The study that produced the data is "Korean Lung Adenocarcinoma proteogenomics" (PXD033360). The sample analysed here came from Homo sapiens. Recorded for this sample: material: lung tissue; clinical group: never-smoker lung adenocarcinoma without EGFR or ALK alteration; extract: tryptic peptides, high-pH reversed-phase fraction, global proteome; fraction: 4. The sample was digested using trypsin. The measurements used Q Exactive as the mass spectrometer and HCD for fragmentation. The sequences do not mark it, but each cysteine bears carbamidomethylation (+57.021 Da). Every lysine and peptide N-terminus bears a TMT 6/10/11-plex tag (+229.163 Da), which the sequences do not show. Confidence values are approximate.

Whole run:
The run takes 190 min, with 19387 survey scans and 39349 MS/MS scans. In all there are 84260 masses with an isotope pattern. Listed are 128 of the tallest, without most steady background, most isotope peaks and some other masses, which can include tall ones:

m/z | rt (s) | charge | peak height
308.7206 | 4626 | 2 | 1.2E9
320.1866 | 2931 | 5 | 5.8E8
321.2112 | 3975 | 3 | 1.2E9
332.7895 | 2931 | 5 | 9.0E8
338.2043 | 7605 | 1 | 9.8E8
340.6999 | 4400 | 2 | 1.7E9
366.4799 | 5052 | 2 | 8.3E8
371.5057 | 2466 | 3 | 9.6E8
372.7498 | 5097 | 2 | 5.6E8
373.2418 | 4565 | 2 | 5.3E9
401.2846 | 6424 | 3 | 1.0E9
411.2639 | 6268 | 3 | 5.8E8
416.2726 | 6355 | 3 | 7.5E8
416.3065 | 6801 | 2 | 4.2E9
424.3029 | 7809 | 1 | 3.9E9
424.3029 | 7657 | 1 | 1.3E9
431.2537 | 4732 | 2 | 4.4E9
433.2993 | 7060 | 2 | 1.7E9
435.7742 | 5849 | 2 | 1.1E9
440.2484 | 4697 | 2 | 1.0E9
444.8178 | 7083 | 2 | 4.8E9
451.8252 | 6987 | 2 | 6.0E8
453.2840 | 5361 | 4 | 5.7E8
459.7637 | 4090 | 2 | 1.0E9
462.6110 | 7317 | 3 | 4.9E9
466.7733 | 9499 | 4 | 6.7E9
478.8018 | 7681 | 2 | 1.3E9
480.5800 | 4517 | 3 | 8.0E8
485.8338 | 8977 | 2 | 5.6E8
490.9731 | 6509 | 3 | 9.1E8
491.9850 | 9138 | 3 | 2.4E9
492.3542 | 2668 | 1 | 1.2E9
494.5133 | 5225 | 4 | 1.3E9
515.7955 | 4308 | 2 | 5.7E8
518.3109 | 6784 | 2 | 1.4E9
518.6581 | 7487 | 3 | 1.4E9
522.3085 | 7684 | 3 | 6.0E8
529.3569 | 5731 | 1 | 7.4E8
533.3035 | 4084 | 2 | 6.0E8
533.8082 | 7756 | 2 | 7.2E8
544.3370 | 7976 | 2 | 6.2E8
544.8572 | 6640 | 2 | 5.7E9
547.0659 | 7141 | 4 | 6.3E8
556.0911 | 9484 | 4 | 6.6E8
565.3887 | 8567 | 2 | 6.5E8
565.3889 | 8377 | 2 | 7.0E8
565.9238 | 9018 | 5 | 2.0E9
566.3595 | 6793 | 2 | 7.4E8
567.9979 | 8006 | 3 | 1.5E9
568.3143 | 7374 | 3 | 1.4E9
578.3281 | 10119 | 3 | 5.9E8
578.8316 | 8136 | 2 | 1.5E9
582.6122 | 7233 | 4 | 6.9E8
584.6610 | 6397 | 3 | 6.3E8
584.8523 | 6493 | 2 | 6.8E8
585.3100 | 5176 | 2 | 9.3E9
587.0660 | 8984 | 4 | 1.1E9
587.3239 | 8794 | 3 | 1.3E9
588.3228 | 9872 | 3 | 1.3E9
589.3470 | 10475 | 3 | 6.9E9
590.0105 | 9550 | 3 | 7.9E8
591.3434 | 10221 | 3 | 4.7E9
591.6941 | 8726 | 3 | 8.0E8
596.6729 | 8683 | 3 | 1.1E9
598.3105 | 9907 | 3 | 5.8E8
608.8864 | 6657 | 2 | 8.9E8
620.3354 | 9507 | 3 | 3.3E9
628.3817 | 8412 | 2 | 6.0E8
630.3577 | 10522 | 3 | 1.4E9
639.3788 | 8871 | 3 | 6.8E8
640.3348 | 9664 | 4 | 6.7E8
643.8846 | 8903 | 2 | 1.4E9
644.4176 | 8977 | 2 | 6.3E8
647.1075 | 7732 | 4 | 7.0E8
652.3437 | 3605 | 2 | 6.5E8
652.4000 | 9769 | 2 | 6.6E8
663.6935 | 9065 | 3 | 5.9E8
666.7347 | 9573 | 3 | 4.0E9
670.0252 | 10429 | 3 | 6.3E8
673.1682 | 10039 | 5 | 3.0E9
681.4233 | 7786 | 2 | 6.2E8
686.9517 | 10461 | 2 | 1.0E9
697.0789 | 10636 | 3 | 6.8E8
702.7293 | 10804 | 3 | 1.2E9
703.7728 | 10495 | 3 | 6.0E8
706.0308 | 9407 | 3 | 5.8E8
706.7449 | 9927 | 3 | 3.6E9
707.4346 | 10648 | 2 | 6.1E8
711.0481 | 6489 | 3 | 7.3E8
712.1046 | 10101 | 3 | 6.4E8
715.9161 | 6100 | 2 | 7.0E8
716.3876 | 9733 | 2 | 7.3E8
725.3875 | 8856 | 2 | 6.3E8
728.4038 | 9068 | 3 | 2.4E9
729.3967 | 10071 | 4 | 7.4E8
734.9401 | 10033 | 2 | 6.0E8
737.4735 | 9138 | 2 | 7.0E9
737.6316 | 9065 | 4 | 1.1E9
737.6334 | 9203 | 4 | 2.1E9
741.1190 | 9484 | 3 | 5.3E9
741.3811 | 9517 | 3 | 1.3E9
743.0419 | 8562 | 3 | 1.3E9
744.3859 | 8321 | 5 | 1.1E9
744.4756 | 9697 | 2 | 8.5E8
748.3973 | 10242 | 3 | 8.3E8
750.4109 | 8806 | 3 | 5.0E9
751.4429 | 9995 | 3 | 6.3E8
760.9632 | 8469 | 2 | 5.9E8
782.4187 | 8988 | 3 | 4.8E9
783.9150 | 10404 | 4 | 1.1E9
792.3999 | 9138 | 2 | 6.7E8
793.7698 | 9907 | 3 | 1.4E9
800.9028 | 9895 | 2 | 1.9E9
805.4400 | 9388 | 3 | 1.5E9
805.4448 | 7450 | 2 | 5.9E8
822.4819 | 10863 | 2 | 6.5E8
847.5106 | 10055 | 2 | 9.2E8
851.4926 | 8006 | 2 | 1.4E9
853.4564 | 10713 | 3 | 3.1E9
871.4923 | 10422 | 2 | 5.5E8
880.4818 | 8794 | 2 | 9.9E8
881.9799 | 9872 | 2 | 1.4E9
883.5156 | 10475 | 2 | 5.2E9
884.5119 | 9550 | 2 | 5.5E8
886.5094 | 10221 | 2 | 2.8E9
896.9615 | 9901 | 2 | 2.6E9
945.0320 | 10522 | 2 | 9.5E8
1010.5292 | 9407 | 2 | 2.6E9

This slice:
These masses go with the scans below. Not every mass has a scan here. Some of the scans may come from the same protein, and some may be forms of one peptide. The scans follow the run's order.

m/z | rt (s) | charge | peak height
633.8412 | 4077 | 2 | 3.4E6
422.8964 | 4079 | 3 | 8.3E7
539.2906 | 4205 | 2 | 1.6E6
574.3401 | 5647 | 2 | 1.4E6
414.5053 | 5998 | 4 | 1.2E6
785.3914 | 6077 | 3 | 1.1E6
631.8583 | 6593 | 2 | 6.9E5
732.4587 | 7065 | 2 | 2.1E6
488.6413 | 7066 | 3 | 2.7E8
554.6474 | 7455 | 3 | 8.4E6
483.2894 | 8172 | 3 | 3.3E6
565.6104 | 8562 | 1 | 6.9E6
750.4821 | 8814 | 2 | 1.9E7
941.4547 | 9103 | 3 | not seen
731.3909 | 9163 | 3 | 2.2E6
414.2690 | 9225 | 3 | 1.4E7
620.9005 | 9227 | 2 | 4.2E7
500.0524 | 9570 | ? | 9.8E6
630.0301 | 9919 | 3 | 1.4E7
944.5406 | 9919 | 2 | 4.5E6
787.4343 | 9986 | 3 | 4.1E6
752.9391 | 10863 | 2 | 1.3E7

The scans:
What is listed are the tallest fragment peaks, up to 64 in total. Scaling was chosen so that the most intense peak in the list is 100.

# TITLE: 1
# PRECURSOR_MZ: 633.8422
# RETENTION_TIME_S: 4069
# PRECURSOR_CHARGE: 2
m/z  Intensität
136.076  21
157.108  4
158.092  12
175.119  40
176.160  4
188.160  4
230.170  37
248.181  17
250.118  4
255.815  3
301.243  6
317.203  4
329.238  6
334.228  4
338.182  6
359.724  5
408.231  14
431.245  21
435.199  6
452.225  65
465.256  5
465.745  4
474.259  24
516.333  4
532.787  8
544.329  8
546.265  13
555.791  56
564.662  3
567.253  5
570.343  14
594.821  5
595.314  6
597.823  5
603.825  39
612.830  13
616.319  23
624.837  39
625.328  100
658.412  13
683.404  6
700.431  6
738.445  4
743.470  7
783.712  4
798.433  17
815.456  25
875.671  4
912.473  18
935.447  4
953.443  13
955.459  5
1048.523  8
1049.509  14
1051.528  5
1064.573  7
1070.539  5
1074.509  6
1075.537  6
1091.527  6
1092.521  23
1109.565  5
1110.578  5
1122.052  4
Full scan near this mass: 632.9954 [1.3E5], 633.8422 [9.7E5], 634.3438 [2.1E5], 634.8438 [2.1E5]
Interpreted peaks: y1 +R = 175.119, y2 +Y = 338.182, y3 +N = 452.225, y4 +D = 567.253, b1 +S = 317.203, b2 +N = 431.245, b3 +L = 544.329, b4 +R = 700.431, b5 +D = 815.456, b5^2 = 408.231, b6^2 +N = 465.256, y1-18 = 157.108, y1-17 = 158.092, y3-17 = 435.199, b4-17 = 683.404, b5-17 = 798.433, b6-17 = 912.473, b7-17 = 1075.537, a3 = 516.333, prec-18^2 = 624.837, prec-17^2 = 625.328, imm Y = 136.076, whole tag = 230.170
Ranked matches:
1. SNLRDNYR | 99%
Protein: Protein disulfide-isomerase A3 (PDIA3, P30101)

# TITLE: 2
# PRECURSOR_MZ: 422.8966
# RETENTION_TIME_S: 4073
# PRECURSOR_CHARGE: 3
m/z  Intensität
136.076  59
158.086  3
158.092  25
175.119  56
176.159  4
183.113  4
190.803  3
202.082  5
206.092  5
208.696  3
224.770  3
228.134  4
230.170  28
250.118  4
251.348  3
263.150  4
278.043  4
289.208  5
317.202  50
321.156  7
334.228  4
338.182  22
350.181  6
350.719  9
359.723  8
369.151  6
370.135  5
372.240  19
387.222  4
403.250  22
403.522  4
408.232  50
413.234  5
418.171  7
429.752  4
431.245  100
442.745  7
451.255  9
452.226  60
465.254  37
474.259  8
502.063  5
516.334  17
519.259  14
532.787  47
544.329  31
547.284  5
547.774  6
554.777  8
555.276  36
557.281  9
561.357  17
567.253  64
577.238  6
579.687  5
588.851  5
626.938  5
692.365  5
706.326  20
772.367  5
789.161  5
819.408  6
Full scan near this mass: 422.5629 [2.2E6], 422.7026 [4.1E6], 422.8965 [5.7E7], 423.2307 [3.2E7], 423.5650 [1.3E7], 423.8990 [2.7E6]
Same neutral mass as scan 1, in a different charge state and at about the same time. The peaks in common include that scan's b2, b3, b5^2, b6^2, y1, y2, y3 and y4.
Interpreted peaks: y1 +R = 175.119, y2 +Y = 338.182, y3 +N = 452.226, y4 +D = 567.253, b1 +S = 317.202, b2 +N = 431.245, b3 +L = 544.329, b4^2 +R = 350.719, b5^2 +D = 408.232, b6^2 +N = 465.254, y1-17 = 158.092, y2-17 = 321.156, y5-17 = 706.326, y6-17 = 819.408, b2-18 = 413.234, a1 = 289.208, a2 = 403.250, a3 = 516.334, int(NL) = 228.134, imm Y = 136.076, whole tag = 230.170
Ranked matches:
1. SNLRDNYR | 99%
Protein: Protein disulfide-isomerase A3 (PDIA3, P30101)

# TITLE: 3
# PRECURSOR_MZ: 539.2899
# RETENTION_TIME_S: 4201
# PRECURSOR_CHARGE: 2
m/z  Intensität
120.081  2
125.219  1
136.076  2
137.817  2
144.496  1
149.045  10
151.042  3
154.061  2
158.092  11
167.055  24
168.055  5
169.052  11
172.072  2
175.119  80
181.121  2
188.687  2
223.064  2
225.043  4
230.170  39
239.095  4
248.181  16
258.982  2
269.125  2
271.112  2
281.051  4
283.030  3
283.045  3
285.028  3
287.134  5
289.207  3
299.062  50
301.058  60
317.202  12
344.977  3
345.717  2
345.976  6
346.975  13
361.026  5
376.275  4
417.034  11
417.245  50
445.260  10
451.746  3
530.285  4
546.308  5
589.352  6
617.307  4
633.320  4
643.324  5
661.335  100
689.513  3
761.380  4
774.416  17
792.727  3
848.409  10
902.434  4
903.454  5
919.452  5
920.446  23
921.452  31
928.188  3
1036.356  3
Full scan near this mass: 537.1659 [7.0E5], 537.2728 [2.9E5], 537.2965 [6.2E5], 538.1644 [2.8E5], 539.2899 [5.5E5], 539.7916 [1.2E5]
Interpreted peaks: y1 +R = 175.119, y3 +IE = 417.245, y5 +TD = 633.320, y6 +Q = 761.380, b1 +S = 317.202, b2 +Q = 445.260, b3 +T = 546.308, b4 +D = 661.335, b5 +I = 774.416, b6 +E = 903.454, y1-17 = 158.092, y2-17 = 287.134, b4-18 = 643.324, a1 = 289.207, prec-18^2 = 530.285, whole tag = 230.170
Ranked matches:
1. SQTDIER | 99%
Protein: Oxysterol-binding protein-related protein 3 (OSBPL3, Q9H4L5)

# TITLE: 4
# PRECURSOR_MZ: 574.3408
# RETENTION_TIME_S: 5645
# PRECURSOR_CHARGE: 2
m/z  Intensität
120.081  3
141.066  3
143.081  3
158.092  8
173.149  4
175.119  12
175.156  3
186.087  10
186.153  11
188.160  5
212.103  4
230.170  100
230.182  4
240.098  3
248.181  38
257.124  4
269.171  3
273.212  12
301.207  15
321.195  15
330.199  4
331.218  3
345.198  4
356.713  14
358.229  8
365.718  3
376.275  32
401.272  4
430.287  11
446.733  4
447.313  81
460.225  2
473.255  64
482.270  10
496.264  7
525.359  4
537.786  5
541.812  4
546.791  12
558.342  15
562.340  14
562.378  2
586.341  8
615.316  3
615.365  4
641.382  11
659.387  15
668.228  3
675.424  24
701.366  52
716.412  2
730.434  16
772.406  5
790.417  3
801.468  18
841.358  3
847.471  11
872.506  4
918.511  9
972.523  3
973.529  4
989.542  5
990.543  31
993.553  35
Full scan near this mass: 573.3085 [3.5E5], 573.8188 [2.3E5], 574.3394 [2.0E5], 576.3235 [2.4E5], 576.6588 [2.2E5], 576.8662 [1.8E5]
Interpreted peaks: y1 +K = 376.275, y2 +A = 447.313, y3 +D = 562.340, y4 +I = 675.424, y6 +GD = 847.471, b1 +A = 301.207, b2 +G = 358.229, b3 +D = 473.255, b4 +I = 586.341, b5 +D = 701.366, b6 +A = 772.406, y2-17 = 430.287, a1 = 273.212, a4 = 558.342, whole tag = 230.170
Ranked matches:
1. AGDIDAK | 99%
Protein: Neurochondrin (NCDN, Q9UBB6)

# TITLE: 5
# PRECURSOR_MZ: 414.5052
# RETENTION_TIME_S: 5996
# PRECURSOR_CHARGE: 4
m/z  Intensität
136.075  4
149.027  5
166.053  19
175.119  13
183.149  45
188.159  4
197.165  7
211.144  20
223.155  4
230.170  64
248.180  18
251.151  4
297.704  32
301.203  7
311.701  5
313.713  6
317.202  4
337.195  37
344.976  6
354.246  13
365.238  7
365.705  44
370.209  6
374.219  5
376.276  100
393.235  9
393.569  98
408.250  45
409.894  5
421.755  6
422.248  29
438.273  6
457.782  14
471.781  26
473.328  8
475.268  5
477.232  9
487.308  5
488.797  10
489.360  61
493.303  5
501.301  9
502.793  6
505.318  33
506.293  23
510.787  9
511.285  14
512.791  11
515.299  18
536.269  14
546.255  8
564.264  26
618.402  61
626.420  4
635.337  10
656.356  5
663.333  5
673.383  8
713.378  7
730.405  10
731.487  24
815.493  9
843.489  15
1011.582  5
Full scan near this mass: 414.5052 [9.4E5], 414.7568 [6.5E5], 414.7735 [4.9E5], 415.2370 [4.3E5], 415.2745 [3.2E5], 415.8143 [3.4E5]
Interpreted peaks: y1 +K = 376.276, y2 +L = 489.360, y3 +H = 626.420, y3^2 = 313.713, b4 = 673.383, b4^2 = 337.195, b5 +G = 730.405, b5^2 = 365.705, b6 +I = 843.489, b6^2 = 422.248, b7^2 +V = 471.781, b8^2 +S = 515.299, b4-17 = 656.356, b5-17 = 713.378, b8-18 = 1011.582, b8-18^2 = 506.293, a6 = 815.493, whole tag = 230.170
Ranked matches:
1. RTADGIVSHLK | 99%
Protein: Protein disulfide-isomerase A3 (PDIA3, P30101)

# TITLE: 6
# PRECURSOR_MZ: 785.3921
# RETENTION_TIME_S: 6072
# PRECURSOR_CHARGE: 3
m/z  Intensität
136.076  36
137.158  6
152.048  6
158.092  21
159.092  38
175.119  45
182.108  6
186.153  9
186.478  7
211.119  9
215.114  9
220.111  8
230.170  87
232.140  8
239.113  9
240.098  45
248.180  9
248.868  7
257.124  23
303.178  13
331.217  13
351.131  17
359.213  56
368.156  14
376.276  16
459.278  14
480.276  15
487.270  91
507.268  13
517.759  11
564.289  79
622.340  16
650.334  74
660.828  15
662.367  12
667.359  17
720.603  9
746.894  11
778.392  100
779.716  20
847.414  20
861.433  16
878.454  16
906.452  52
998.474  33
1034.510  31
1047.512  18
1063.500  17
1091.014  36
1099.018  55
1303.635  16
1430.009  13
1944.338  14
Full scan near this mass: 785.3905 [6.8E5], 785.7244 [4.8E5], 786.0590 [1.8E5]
Interpreted peaks: y1 +R = 175.119, y2 +G = 232.140, y3 +A = 303.178, y5 +GF = 507.268, y6 +G = 564.289, y9 +GSR(+14.02) = 878.454, y12^2 +QQW = 660.828, y17^2 = 998.474, b1 +E = 359.213, b2 +Q = 487.270, b3 +Y = 650.334, b4 +Q = 778.392, b5 +Q = 906.452, b6 +Q = 1034.510, y1-17 = 158.092, y2-17 = 215.114, y9-17 = 861.433, y10-17 = 1047.512, y12-17 = 1303.635, a1 = 331.217, a2 = 459.278, a3 = 622.340, prec-17^3 = 779.716, int(QQ) = 257.124, imm Y = 136.076, imm W = 159.092, whole tag = 230.170
Ranked matches:
1. EQYQQQQQWGSR(+14.02)GGFAGR | 85%
Protein: Heterogeneous nuclear ribonucleoprotein D0 (HNRNPD, Q14103)

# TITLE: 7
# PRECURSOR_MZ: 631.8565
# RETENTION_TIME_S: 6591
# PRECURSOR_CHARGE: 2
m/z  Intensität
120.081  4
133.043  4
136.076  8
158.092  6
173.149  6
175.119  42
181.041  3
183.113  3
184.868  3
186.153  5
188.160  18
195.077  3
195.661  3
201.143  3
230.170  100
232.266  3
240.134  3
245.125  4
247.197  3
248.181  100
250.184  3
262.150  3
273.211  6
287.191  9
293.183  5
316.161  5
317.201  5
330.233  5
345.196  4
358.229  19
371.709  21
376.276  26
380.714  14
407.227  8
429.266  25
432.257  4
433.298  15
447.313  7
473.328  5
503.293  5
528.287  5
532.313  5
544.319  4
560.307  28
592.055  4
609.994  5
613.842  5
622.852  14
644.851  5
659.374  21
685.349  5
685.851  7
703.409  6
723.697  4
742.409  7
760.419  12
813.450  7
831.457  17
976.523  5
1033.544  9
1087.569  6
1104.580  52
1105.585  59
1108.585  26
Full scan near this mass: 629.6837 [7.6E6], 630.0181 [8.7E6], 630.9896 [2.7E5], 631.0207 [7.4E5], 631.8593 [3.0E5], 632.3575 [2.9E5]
Interpreted peaks: y1 +R = 175.119, y2 +S = 262.150, y4 +VA = 432.257, y5 +A = 503.293, y7 +VT = 703.409, y10 +AAM = 976.523, b1 +G = 287.191, b2 +A = 358.229, b3 +A = 429.266, b4 +M = 560.307, b5 +V = 659.374, b6 +T = 760.419, b7 +A = 831.457, y1-17 = 158.092, y2-17 = 245.125, y3-17 = 316.161, b6-18 = 742.409, b7-18 = 813.450, a2 = 330.233, a4 = 532.313, prec-18^2 = 622.852, whole tag = 230.170
Ranked matches:
1. GAAMVTAVASR | 99%
Protein: Hexokinase HKDC1 (HKDC1, Q2TB90)

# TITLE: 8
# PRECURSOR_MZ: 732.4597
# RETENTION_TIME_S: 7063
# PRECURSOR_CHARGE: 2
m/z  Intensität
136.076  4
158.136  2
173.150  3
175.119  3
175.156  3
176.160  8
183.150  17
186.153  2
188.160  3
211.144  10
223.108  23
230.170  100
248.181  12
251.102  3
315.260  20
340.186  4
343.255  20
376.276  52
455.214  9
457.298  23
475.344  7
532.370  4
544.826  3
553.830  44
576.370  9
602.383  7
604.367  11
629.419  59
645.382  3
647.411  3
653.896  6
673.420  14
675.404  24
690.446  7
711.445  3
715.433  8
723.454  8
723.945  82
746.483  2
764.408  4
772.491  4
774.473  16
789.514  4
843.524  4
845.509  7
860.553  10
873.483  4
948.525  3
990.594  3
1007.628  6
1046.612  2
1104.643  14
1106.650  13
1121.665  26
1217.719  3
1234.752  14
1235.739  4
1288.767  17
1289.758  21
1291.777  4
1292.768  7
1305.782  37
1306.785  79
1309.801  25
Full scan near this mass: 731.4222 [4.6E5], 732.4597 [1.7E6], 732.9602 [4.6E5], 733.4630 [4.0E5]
Interpreted peaks: y1 +K = 376.276, y4 +ASR = 690.446, y5 +V = 789.514, y6 +A = 860.553, y7 +F = 1007.628, y8 +N = 1121.665, b1 +L = 343.255, b2 +N = 457.298, b3 +F = 604.367, b4 +A = 675.404, b5 +V = 774.473, b6 +A = 845.509, b8^2 +SR = 544.826, y3-17 = 602.383, y4-17 = 673.420, y5-17 = 772.491, y6-17 = 843.524, y7-17 = 990.594, y8-17 = 1104.643, a1 = 315.260, a3 = 576.370, a4 = 647.411, a5 = 746.483, prec-18^2 = 723.454, prec-17^2 = 723.945, whole tag = 230.170
Ranked matches:
1. LNFAVASRK | 99%
Protein: Protein disulfide-isomerase A3 (PDIA3, P30101)

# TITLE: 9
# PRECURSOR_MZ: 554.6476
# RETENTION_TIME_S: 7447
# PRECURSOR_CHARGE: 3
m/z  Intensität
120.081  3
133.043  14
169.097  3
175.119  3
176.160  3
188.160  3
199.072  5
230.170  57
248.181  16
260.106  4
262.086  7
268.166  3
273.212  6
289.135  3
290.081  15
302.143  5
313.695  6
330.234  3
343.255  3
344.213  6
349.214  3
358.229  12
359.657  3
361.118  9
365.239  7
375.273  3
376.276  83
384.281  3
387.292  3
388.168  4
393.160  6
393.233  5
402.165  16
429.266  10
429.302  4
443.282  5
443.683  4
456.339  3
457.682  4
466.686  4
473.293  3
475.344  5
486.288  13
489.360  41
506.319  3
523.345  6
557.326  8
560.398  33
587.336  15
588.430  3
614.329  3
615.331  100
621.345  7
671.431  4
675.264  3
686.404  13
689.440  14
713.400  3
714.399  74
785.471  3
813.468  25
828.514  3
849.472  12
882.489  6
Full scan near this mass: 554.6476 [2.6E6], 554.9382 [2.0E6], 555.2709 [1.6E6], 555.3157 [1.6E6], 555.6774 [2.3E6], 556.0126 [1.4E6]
Interpreted peaks: y1 +K = 376.276, y2 +I = 489.360, y3 +A = 560.398, y4 +E = 689.440, y5 +C = 849.472, b1 +Q = 358.229, b2 +A = 429.266, b3 +G = 486.288, b4 +E = 615.331, b5 +V = 714.399, b6 +V = 813.468, y4-18 = 671.431, a1 = 330.234, a4 = 587.336, a5 = 686.404, a6 = 785.471, int(VC) = 260.106, int(CE-28) = 262.086, int(CE) = 290.081, int(CEA) = 361.118, imm C(cam) = 133.043, whole tag = 230.170
Ranked matches:
1. QAGEVVCEAIK | 99%
Protein: Inositol monophosphatase 1 (IMPA1, P29218)

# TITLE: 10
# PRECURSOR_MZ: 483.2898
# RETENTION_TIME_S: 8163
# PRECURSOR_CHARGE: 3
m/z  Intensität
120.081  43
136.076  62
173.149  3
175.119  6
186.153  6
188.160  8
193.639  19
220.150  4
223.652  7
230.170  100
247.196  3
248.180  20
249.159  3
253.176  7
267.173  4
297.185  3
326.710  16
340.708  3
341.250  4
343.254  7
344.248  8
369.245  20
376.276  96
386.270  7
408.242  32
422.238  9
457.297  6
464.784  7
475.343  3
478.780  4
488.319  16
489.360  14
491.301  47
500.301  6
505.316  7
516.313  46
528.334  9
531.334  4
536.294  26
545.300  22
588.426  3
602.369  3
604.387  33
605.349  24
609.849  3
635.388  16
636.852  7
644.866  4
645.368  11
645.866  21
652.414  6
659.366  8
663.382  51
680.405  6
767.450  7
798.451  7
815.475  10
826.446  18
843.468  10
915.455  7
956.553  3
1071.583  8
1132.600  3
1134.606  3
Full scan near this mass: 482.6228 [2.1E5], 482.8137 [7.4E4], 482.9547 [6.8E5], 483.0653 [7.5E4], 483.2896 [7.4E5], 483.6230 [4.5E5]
Interpreted peaks: y1 +K = 376.276, y2 +D = 491.301, y3 +L = 604.387, y4 +Y = 767.450, b1 +R = 386.270, b1^2 = 193.639, b2^2 +F = 267.173, b3 +F = 680.405, b3^2 = 340.708, b4 +Y = 843.468, b4^2 = 422.238, b5 +L = 956.553, b5^2 = 478.780, b6 +D = 1071.583, b6^2 = 536.294, b2-17 = 516.313, b3-17 = 663.382, b4-17 = 826.446, a3 = 652.414, a4 = 815.475, imm F = 120.081, imm Y = 136.076, whole tag = 230.170
Ranked matches:
1. RFFYLDK with an M+1 precursor | 99%
Protein: Oxysterol-binding protein-related protein 3 (OSBPL3, Q9H4L5)

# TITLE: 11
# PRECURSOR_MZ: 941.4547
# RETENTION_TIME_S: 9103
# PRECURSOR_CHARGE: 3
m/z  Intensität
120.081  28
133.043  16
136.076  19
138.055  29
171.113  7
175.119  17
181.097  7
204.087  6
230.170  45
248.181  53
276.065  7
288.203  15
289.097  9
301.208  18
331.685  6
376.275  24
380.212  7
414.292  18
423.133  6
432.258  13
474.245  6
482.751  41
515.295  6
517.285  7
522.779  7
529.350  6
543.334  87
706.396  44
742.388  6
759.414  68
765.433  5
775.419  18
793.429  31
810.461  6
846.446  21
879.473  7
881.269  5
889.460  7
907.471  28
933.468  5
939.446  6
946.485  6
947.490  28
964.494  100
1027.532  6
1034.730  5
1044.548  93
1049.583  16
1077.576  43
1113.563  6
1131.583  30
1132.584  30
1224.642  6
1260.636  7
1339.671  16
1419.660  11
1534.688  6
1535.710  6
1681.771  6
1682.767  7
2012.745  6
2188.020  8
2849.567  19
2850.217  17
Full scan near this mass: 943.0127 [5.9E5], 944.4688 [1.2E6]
Interpreted peaks: y1 +R = 175.119, y2 +L = 288.203, y4 +GS = 432.258, b1 +A = 301.208, b2 +L = 414.292, b3 +E = 543.334, b4 +Y = 706.396, b5 +S = 793.429, b6 +N = 907.471, b7 +G = 964.494, b8 +I = 1077.576, b9 +F = 1224.642, b10 +D = 1339.671, y5-64 = 515.295, y7-64 = 759.414, y8-64 = 846.446, y9-64 = 947.490, y10-64 = 1044.548, y11-64 = 1131.583, y13-64 = 1419.660, y14-64 = 1534.688, y15-64 = 1681.771, b5-18 = 775.419, b6-18 = 889.460, b7-18 = 946.485, a5 = 765.433, a6 = 879.473, a8 = 1049.583, int(GI) = 171.113, int(DC) = 276.065, int(CQ) = 289.097, int(FDC) = 423.133, imm F = 120.081, imm C(cam) = 133.043, imm Y = 136.076, whole tag = 230.170, y11-64 iso1 = 1132.584, y15-64 iso1 = 1682.767
Ranked matches:
1. ALEYSNGIFDCQSPTSPFM(+15.99)GSLR | 90%
Protein: Liprin-beta-1 (PPFIBP1, Q86W92)

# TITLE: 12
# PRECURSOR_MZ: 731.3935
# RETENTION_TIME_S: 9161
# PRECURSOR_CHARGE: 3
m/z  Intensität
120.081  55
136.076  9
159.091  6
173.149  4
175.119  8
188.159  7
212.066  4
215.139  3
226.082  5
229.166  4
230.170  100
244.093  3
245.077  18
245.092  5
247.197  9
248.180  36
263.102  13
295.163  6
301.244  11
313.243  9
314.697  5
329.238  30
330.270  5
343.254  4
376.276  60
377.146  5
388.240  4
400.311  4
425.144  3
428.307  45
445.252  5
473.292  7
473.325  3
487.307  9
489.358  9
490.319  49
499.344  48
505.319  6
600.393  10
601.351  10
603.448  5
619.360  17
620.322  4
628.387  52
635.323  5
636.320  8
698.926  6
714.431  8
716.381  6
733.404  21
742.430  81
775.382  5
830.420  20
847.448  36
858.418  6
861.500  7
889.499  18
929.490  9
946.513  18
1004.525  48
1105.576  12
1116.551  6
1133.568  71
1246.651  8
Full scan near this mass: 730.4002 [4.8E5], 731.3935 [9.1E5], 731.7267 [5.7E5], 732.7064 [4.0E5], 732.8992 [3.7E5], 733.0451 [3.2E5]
Interpreted peaks: y1 +K = 376.276, y2 +N = 490.319, y3 +E = 619.360, y4 +N = 733.404, y5 +N = 847.448, y6 +V = 946.513, b1 +V = 329.238, b2 +V = 428.307, b3 +A = 499.344, b4 +E = 628.387, b5 +N = 742.430, b6 +F = 889.499, b7 +D = 1004.525, b8 +E = 1133.568, b9 +I = 1246.651, y2-17 = 473.292, y3-18 = 601.351, y4-17 = 716.381, y5-17 = 830.420, y6-17 = 929.490, b8-17 = 1116.551, a1 = 301.244, a2 = 400.311, a4 = 600.393, a5 = 714.431, a6 = 861.500, a8 = 1105.576, int(EN-18) = 226.082, int(EN) = 244.093, int(DE) = 245.077, int(FD) = 263.102, int(NFD) = 377.146, imm F = 120.081, whole tag = 230.170
Ranked matches:
1. VVAENFDEIVNNENK | 99%
Protein: Protein disulfide-isomerase A3 (PDIA3, P30101)

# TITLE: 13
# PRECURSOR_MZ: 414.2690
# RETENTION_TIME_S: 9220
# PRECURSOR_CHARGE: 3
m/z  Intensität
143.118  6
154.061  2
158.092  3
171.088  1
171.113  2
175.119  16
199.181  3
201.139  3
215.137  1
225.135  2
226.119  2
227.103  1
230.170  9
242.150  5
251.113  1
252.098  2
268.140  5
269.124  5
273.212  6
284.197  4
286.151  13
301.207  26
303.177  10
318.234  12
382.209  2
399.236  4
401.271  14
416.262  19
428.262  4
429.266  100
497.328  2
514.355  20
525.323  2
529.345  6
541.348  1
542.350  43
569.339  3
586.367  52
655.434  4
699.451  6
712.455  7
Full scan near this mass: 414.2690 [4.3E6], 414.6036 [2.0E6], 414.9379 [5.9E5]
Interpreted peaks: y1 +R = 175.119, y2 +Q = 303.177, y3 +I = 416.262, y4 +L = 529.345, y5 +G = 586.367, y6 +L = 699.451, b1 +A = 301.207, b2 +Q = 429.266, b3 +L = 542.350, b4 +L = 655.434, b5 +G = 712.455, y1-17 = 158.092, y2-17 = 286.151, y3-17 = 399.236, y5-17 = 569.339, b3-17 = 525.323, a1 = 273.212, a2 = 401.271, a3 = 514.355, int(LG-28) = 143.118, int(LG) = 171.113, int(QL) = 242.150, int(LLG) = 284.197, whole tag = 230.170
Ranked matches:
1. AQLLGLIQR | 99%
Protein: GTPase IMAP family member 4 (GIMAP4, Q9NUV9)

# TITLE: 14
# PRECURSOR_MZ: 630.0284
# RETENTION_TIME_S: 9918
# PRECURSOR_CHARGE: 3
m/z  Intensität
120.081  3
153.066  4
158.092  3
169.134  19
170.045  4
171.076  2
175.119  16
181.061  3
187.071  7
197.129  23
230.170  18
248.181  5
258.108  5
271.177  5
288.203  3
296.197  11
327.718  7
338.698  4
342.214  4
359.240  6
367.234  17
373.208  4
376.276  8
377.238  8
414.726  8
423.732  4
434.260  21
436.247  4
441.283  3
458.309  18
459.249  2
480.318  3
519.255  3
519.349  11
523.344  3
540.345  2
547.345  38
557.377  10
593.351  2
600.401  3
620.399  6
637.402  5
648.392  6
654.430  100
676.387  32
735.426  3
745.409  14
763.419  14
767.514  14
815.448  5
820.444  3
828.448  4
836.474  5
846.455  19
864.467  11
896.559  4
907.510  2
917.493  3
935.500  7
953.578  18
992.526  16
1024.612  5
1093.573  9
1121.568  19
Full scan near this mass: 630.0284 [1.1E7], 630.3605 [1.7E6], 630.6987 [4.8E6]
Interpreted peaks: y1 +R = 175.119, y2 +I = 288.203, y3 +A = 359.240, y4 +V = 458.309, y5 +V = 557.377, y6 +P = 654.430, y6^2 = 327.718, y7 +I = 767.514, y8 +E = 896.559, y9 +G = 953.578, y10 +A = 1024.612, b1 +F = 377.238, b2 +G = 434.260, b3 +L = 547.345, b4 +E = 676.387, b5 +S = 763.419, b6 +T = 864.467, b7 +A = 935.500, b8 +G = 992.526, b9 +E = 1121.568, y1-17 = 158.092, y2-17 = 271.177, y3-17 = 342.214, y4-17 = 441.283, y5-17 = 540.345, y6-17 = 637.402, b5-18 = 745.409, b6-18 = 846.455, b7-18 = 917.493, a3 = 519.349, a4 = 648.392, a5 = 735.426, a6 = 836.474, a7 = 907.510, a9 = 1093.573, int(PV-28) = 169.134, int(GE) = 187.071, int(PV) = 197.129, int(AGE) = 258.108, int(PVV) = 296.197, int(PVVA) = 367.234, int(PVVAI) = 480.318, imm F = 120.081, whole tag = 230.170
Ranked matches:
1. FGLESTAGEIPVVAIR | 99%
Protein: Protein disulfide-isomerase A3 (PDIA3, P30101)

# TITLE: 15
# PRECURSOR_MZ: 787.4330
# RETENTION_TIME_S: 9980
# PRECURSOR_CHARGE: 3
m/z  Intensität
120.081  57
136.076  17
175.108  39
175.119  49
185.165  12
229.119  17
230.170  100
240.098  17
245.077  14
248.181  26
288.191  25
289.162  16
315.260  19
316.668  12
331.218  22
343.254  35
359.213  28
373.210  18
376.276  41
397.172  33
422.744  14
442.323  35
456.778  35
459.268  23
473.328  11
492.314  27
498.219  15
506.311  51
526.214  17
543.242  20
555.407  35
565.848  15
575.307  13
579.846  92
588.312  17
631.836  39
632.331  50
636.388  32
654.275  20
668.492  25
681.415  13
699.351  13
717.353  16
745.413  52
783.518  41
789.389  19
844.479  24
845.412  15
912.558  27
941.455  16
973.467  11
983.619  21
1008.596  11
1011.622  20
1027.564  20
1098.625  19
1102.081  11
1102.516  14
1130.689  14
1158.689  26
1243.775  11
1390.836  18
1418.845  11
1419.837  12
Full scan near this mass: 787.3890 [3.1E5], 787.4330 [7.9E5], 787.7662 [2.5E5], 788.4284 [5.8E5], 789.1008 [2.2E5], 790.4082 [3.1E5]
Interpreted peaks: y1 +R = 175.119, y2 +R = 331.218, y12^2 = 631.836, y15^2 +EAD = 789.389, b1 +I = 343.254, b2 +V = 442.323, b3 +I = 555.407, b4 +L = 668.492, b5 +D = 783.518, b6 +E = 912.558, b8 +AD = 1098.625, y10-17 = 1027.564, a1 = 315.260, whole tag = 230.170
Ranked matches:
1. IVILDEADSMTSAAQAALRR | 99%
Protein: Replication factor C subunit 4 (RFC4, P35249)

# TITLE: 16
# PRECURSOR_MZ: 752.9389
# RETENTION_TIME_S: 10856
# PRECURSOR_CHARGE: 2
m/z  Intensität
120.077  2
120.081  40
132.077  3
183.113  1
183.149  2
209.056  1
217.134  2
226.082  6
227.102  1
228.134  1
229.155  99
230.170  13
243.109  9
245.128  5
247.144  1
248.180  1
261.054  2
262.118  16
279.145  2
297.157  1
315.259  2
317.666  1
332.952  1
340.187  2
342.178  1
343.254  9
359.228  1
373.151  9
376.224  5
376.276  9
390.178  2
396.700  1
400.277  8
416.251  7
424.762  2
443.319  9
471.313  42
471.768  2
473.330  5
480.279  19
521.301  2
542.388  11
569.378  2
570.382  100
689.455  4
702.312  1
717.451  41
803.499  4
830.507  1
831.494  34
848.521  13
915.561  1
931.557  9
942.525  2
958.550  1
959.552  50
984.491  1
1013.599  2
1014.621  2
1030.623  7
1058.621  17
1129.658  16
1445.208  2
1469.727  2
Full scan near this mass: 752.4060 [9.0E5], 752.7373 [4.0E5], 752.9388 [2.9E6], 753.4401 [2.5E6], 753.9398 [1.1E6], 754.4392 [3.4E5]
Interpreted peaks: y2 +PL = 229.155, y3 +F = 376.224, b1 +L = 343.254, b2 +G = 400.277, b3 +A = 471.313, b4 +V = 570.382, b5 +F = 717.451, b6 +N = 831.494, b7 +Q = 959.552, b8 +V = 1058.621, b9 +A = 1129.658, b7-17 = 942.525, a1 = 315.259, a3 = 443.319, a4 = 542.388, a5 = 689.455, a6 = 803.499, a7 = 931.557, a8 = 1030.623, int(FP-28) = 217.134, int(QV) = 228.134, int(NQ) = 243.109, int(FP) = 245.128, int(VF) = 247.144, int(FN) = 262.118, int(NQV) = 342.178, int(FNQ) = 390.178, imm F = 120.081, whole tag = 230.170
Ranked matches:
1. LGAVFNQVAFPL | 99%
Protein: Splicing factor 3B subunit 3 (SF3B3, Q15393)

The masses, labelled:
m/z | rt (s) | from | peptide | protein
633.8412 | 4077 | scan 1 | SNLRDNYR | PDIA3
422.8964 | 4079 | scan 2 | SNLRDNYR | PDIA3
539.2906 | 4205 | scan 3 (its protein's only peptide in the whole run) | SQTDIER | OSBPL3 (rests on one peptide)
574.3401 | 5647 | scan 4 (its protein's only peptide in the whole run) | AGDIDAK | NCDN (rests on one peptide)
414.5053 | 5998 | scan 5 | RTADGIVSHLK | PDIA3
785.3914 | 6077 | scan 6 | EQYQQQQQWGSR(+14.02)GGFAGR | HNRNPD
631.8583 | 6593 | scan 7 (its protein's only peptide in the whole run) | GAAMVTAVASR | HKDC1 (rests on one peptide)
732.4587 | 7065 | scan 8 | LNFAVASRK | PDIA3
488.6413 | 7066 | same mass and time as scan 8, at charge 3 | LNFAVASRK | PDIA3
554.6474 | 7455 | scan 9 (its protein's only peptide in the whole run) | QAGEVVCEAIK | IMPA1 (rests on one peptide)
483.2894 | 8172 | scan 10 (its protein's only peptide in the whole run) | RFFYLDK with an M+1 precursor | OSBPL3 (rests on one peptide)
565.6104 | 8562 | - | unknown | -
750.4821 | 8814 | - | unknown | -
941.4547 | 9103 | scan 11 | ALEYSNGIFDCQSPTSPFM(+15.99)GSLR | PPFIBP1
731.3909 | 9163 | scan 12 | VVAENFDEIVNNENK | PDIA3
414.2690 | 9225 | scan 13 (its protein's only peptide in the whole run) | AQLLGLIQR | GIMAP4 (rests on one peptide)
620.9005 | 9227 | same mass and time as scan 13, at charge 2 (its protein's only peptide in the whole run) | AQLLGLIQR | GIMAP4 (rests on one peptide)
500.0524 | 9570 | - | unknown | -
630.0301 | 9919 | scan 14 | FGLESTAGEIPVVAIR | PDIA3
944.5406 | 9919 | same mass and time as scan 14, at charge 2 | FGLESTAGEIPVVAIR | PDIA3
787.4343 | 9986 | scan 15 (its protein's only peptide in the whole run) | IVILDEADSMTSAAQAALRR | RFC4 (rests on one peptide)
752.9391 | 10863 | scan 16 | LGAVFNQVAFPL | SF3B3

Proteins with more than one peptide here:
- Scans 1, 2, 5, 8, 12 and 14: 5 peptides of Protein disulfide-isomerase A3 (PDIA3, P30101). These scans cover residues 119-129, 176-183, 297-305, 314-329 and 381-395 of its 505 residues.
- Scans 3 and 10: 2 peptides of Oxysterol-binding protein-related protein 3 (OSBPL3, Q9H4L5). These scans cover residues 72-78 and 86-92 of its 887 residues.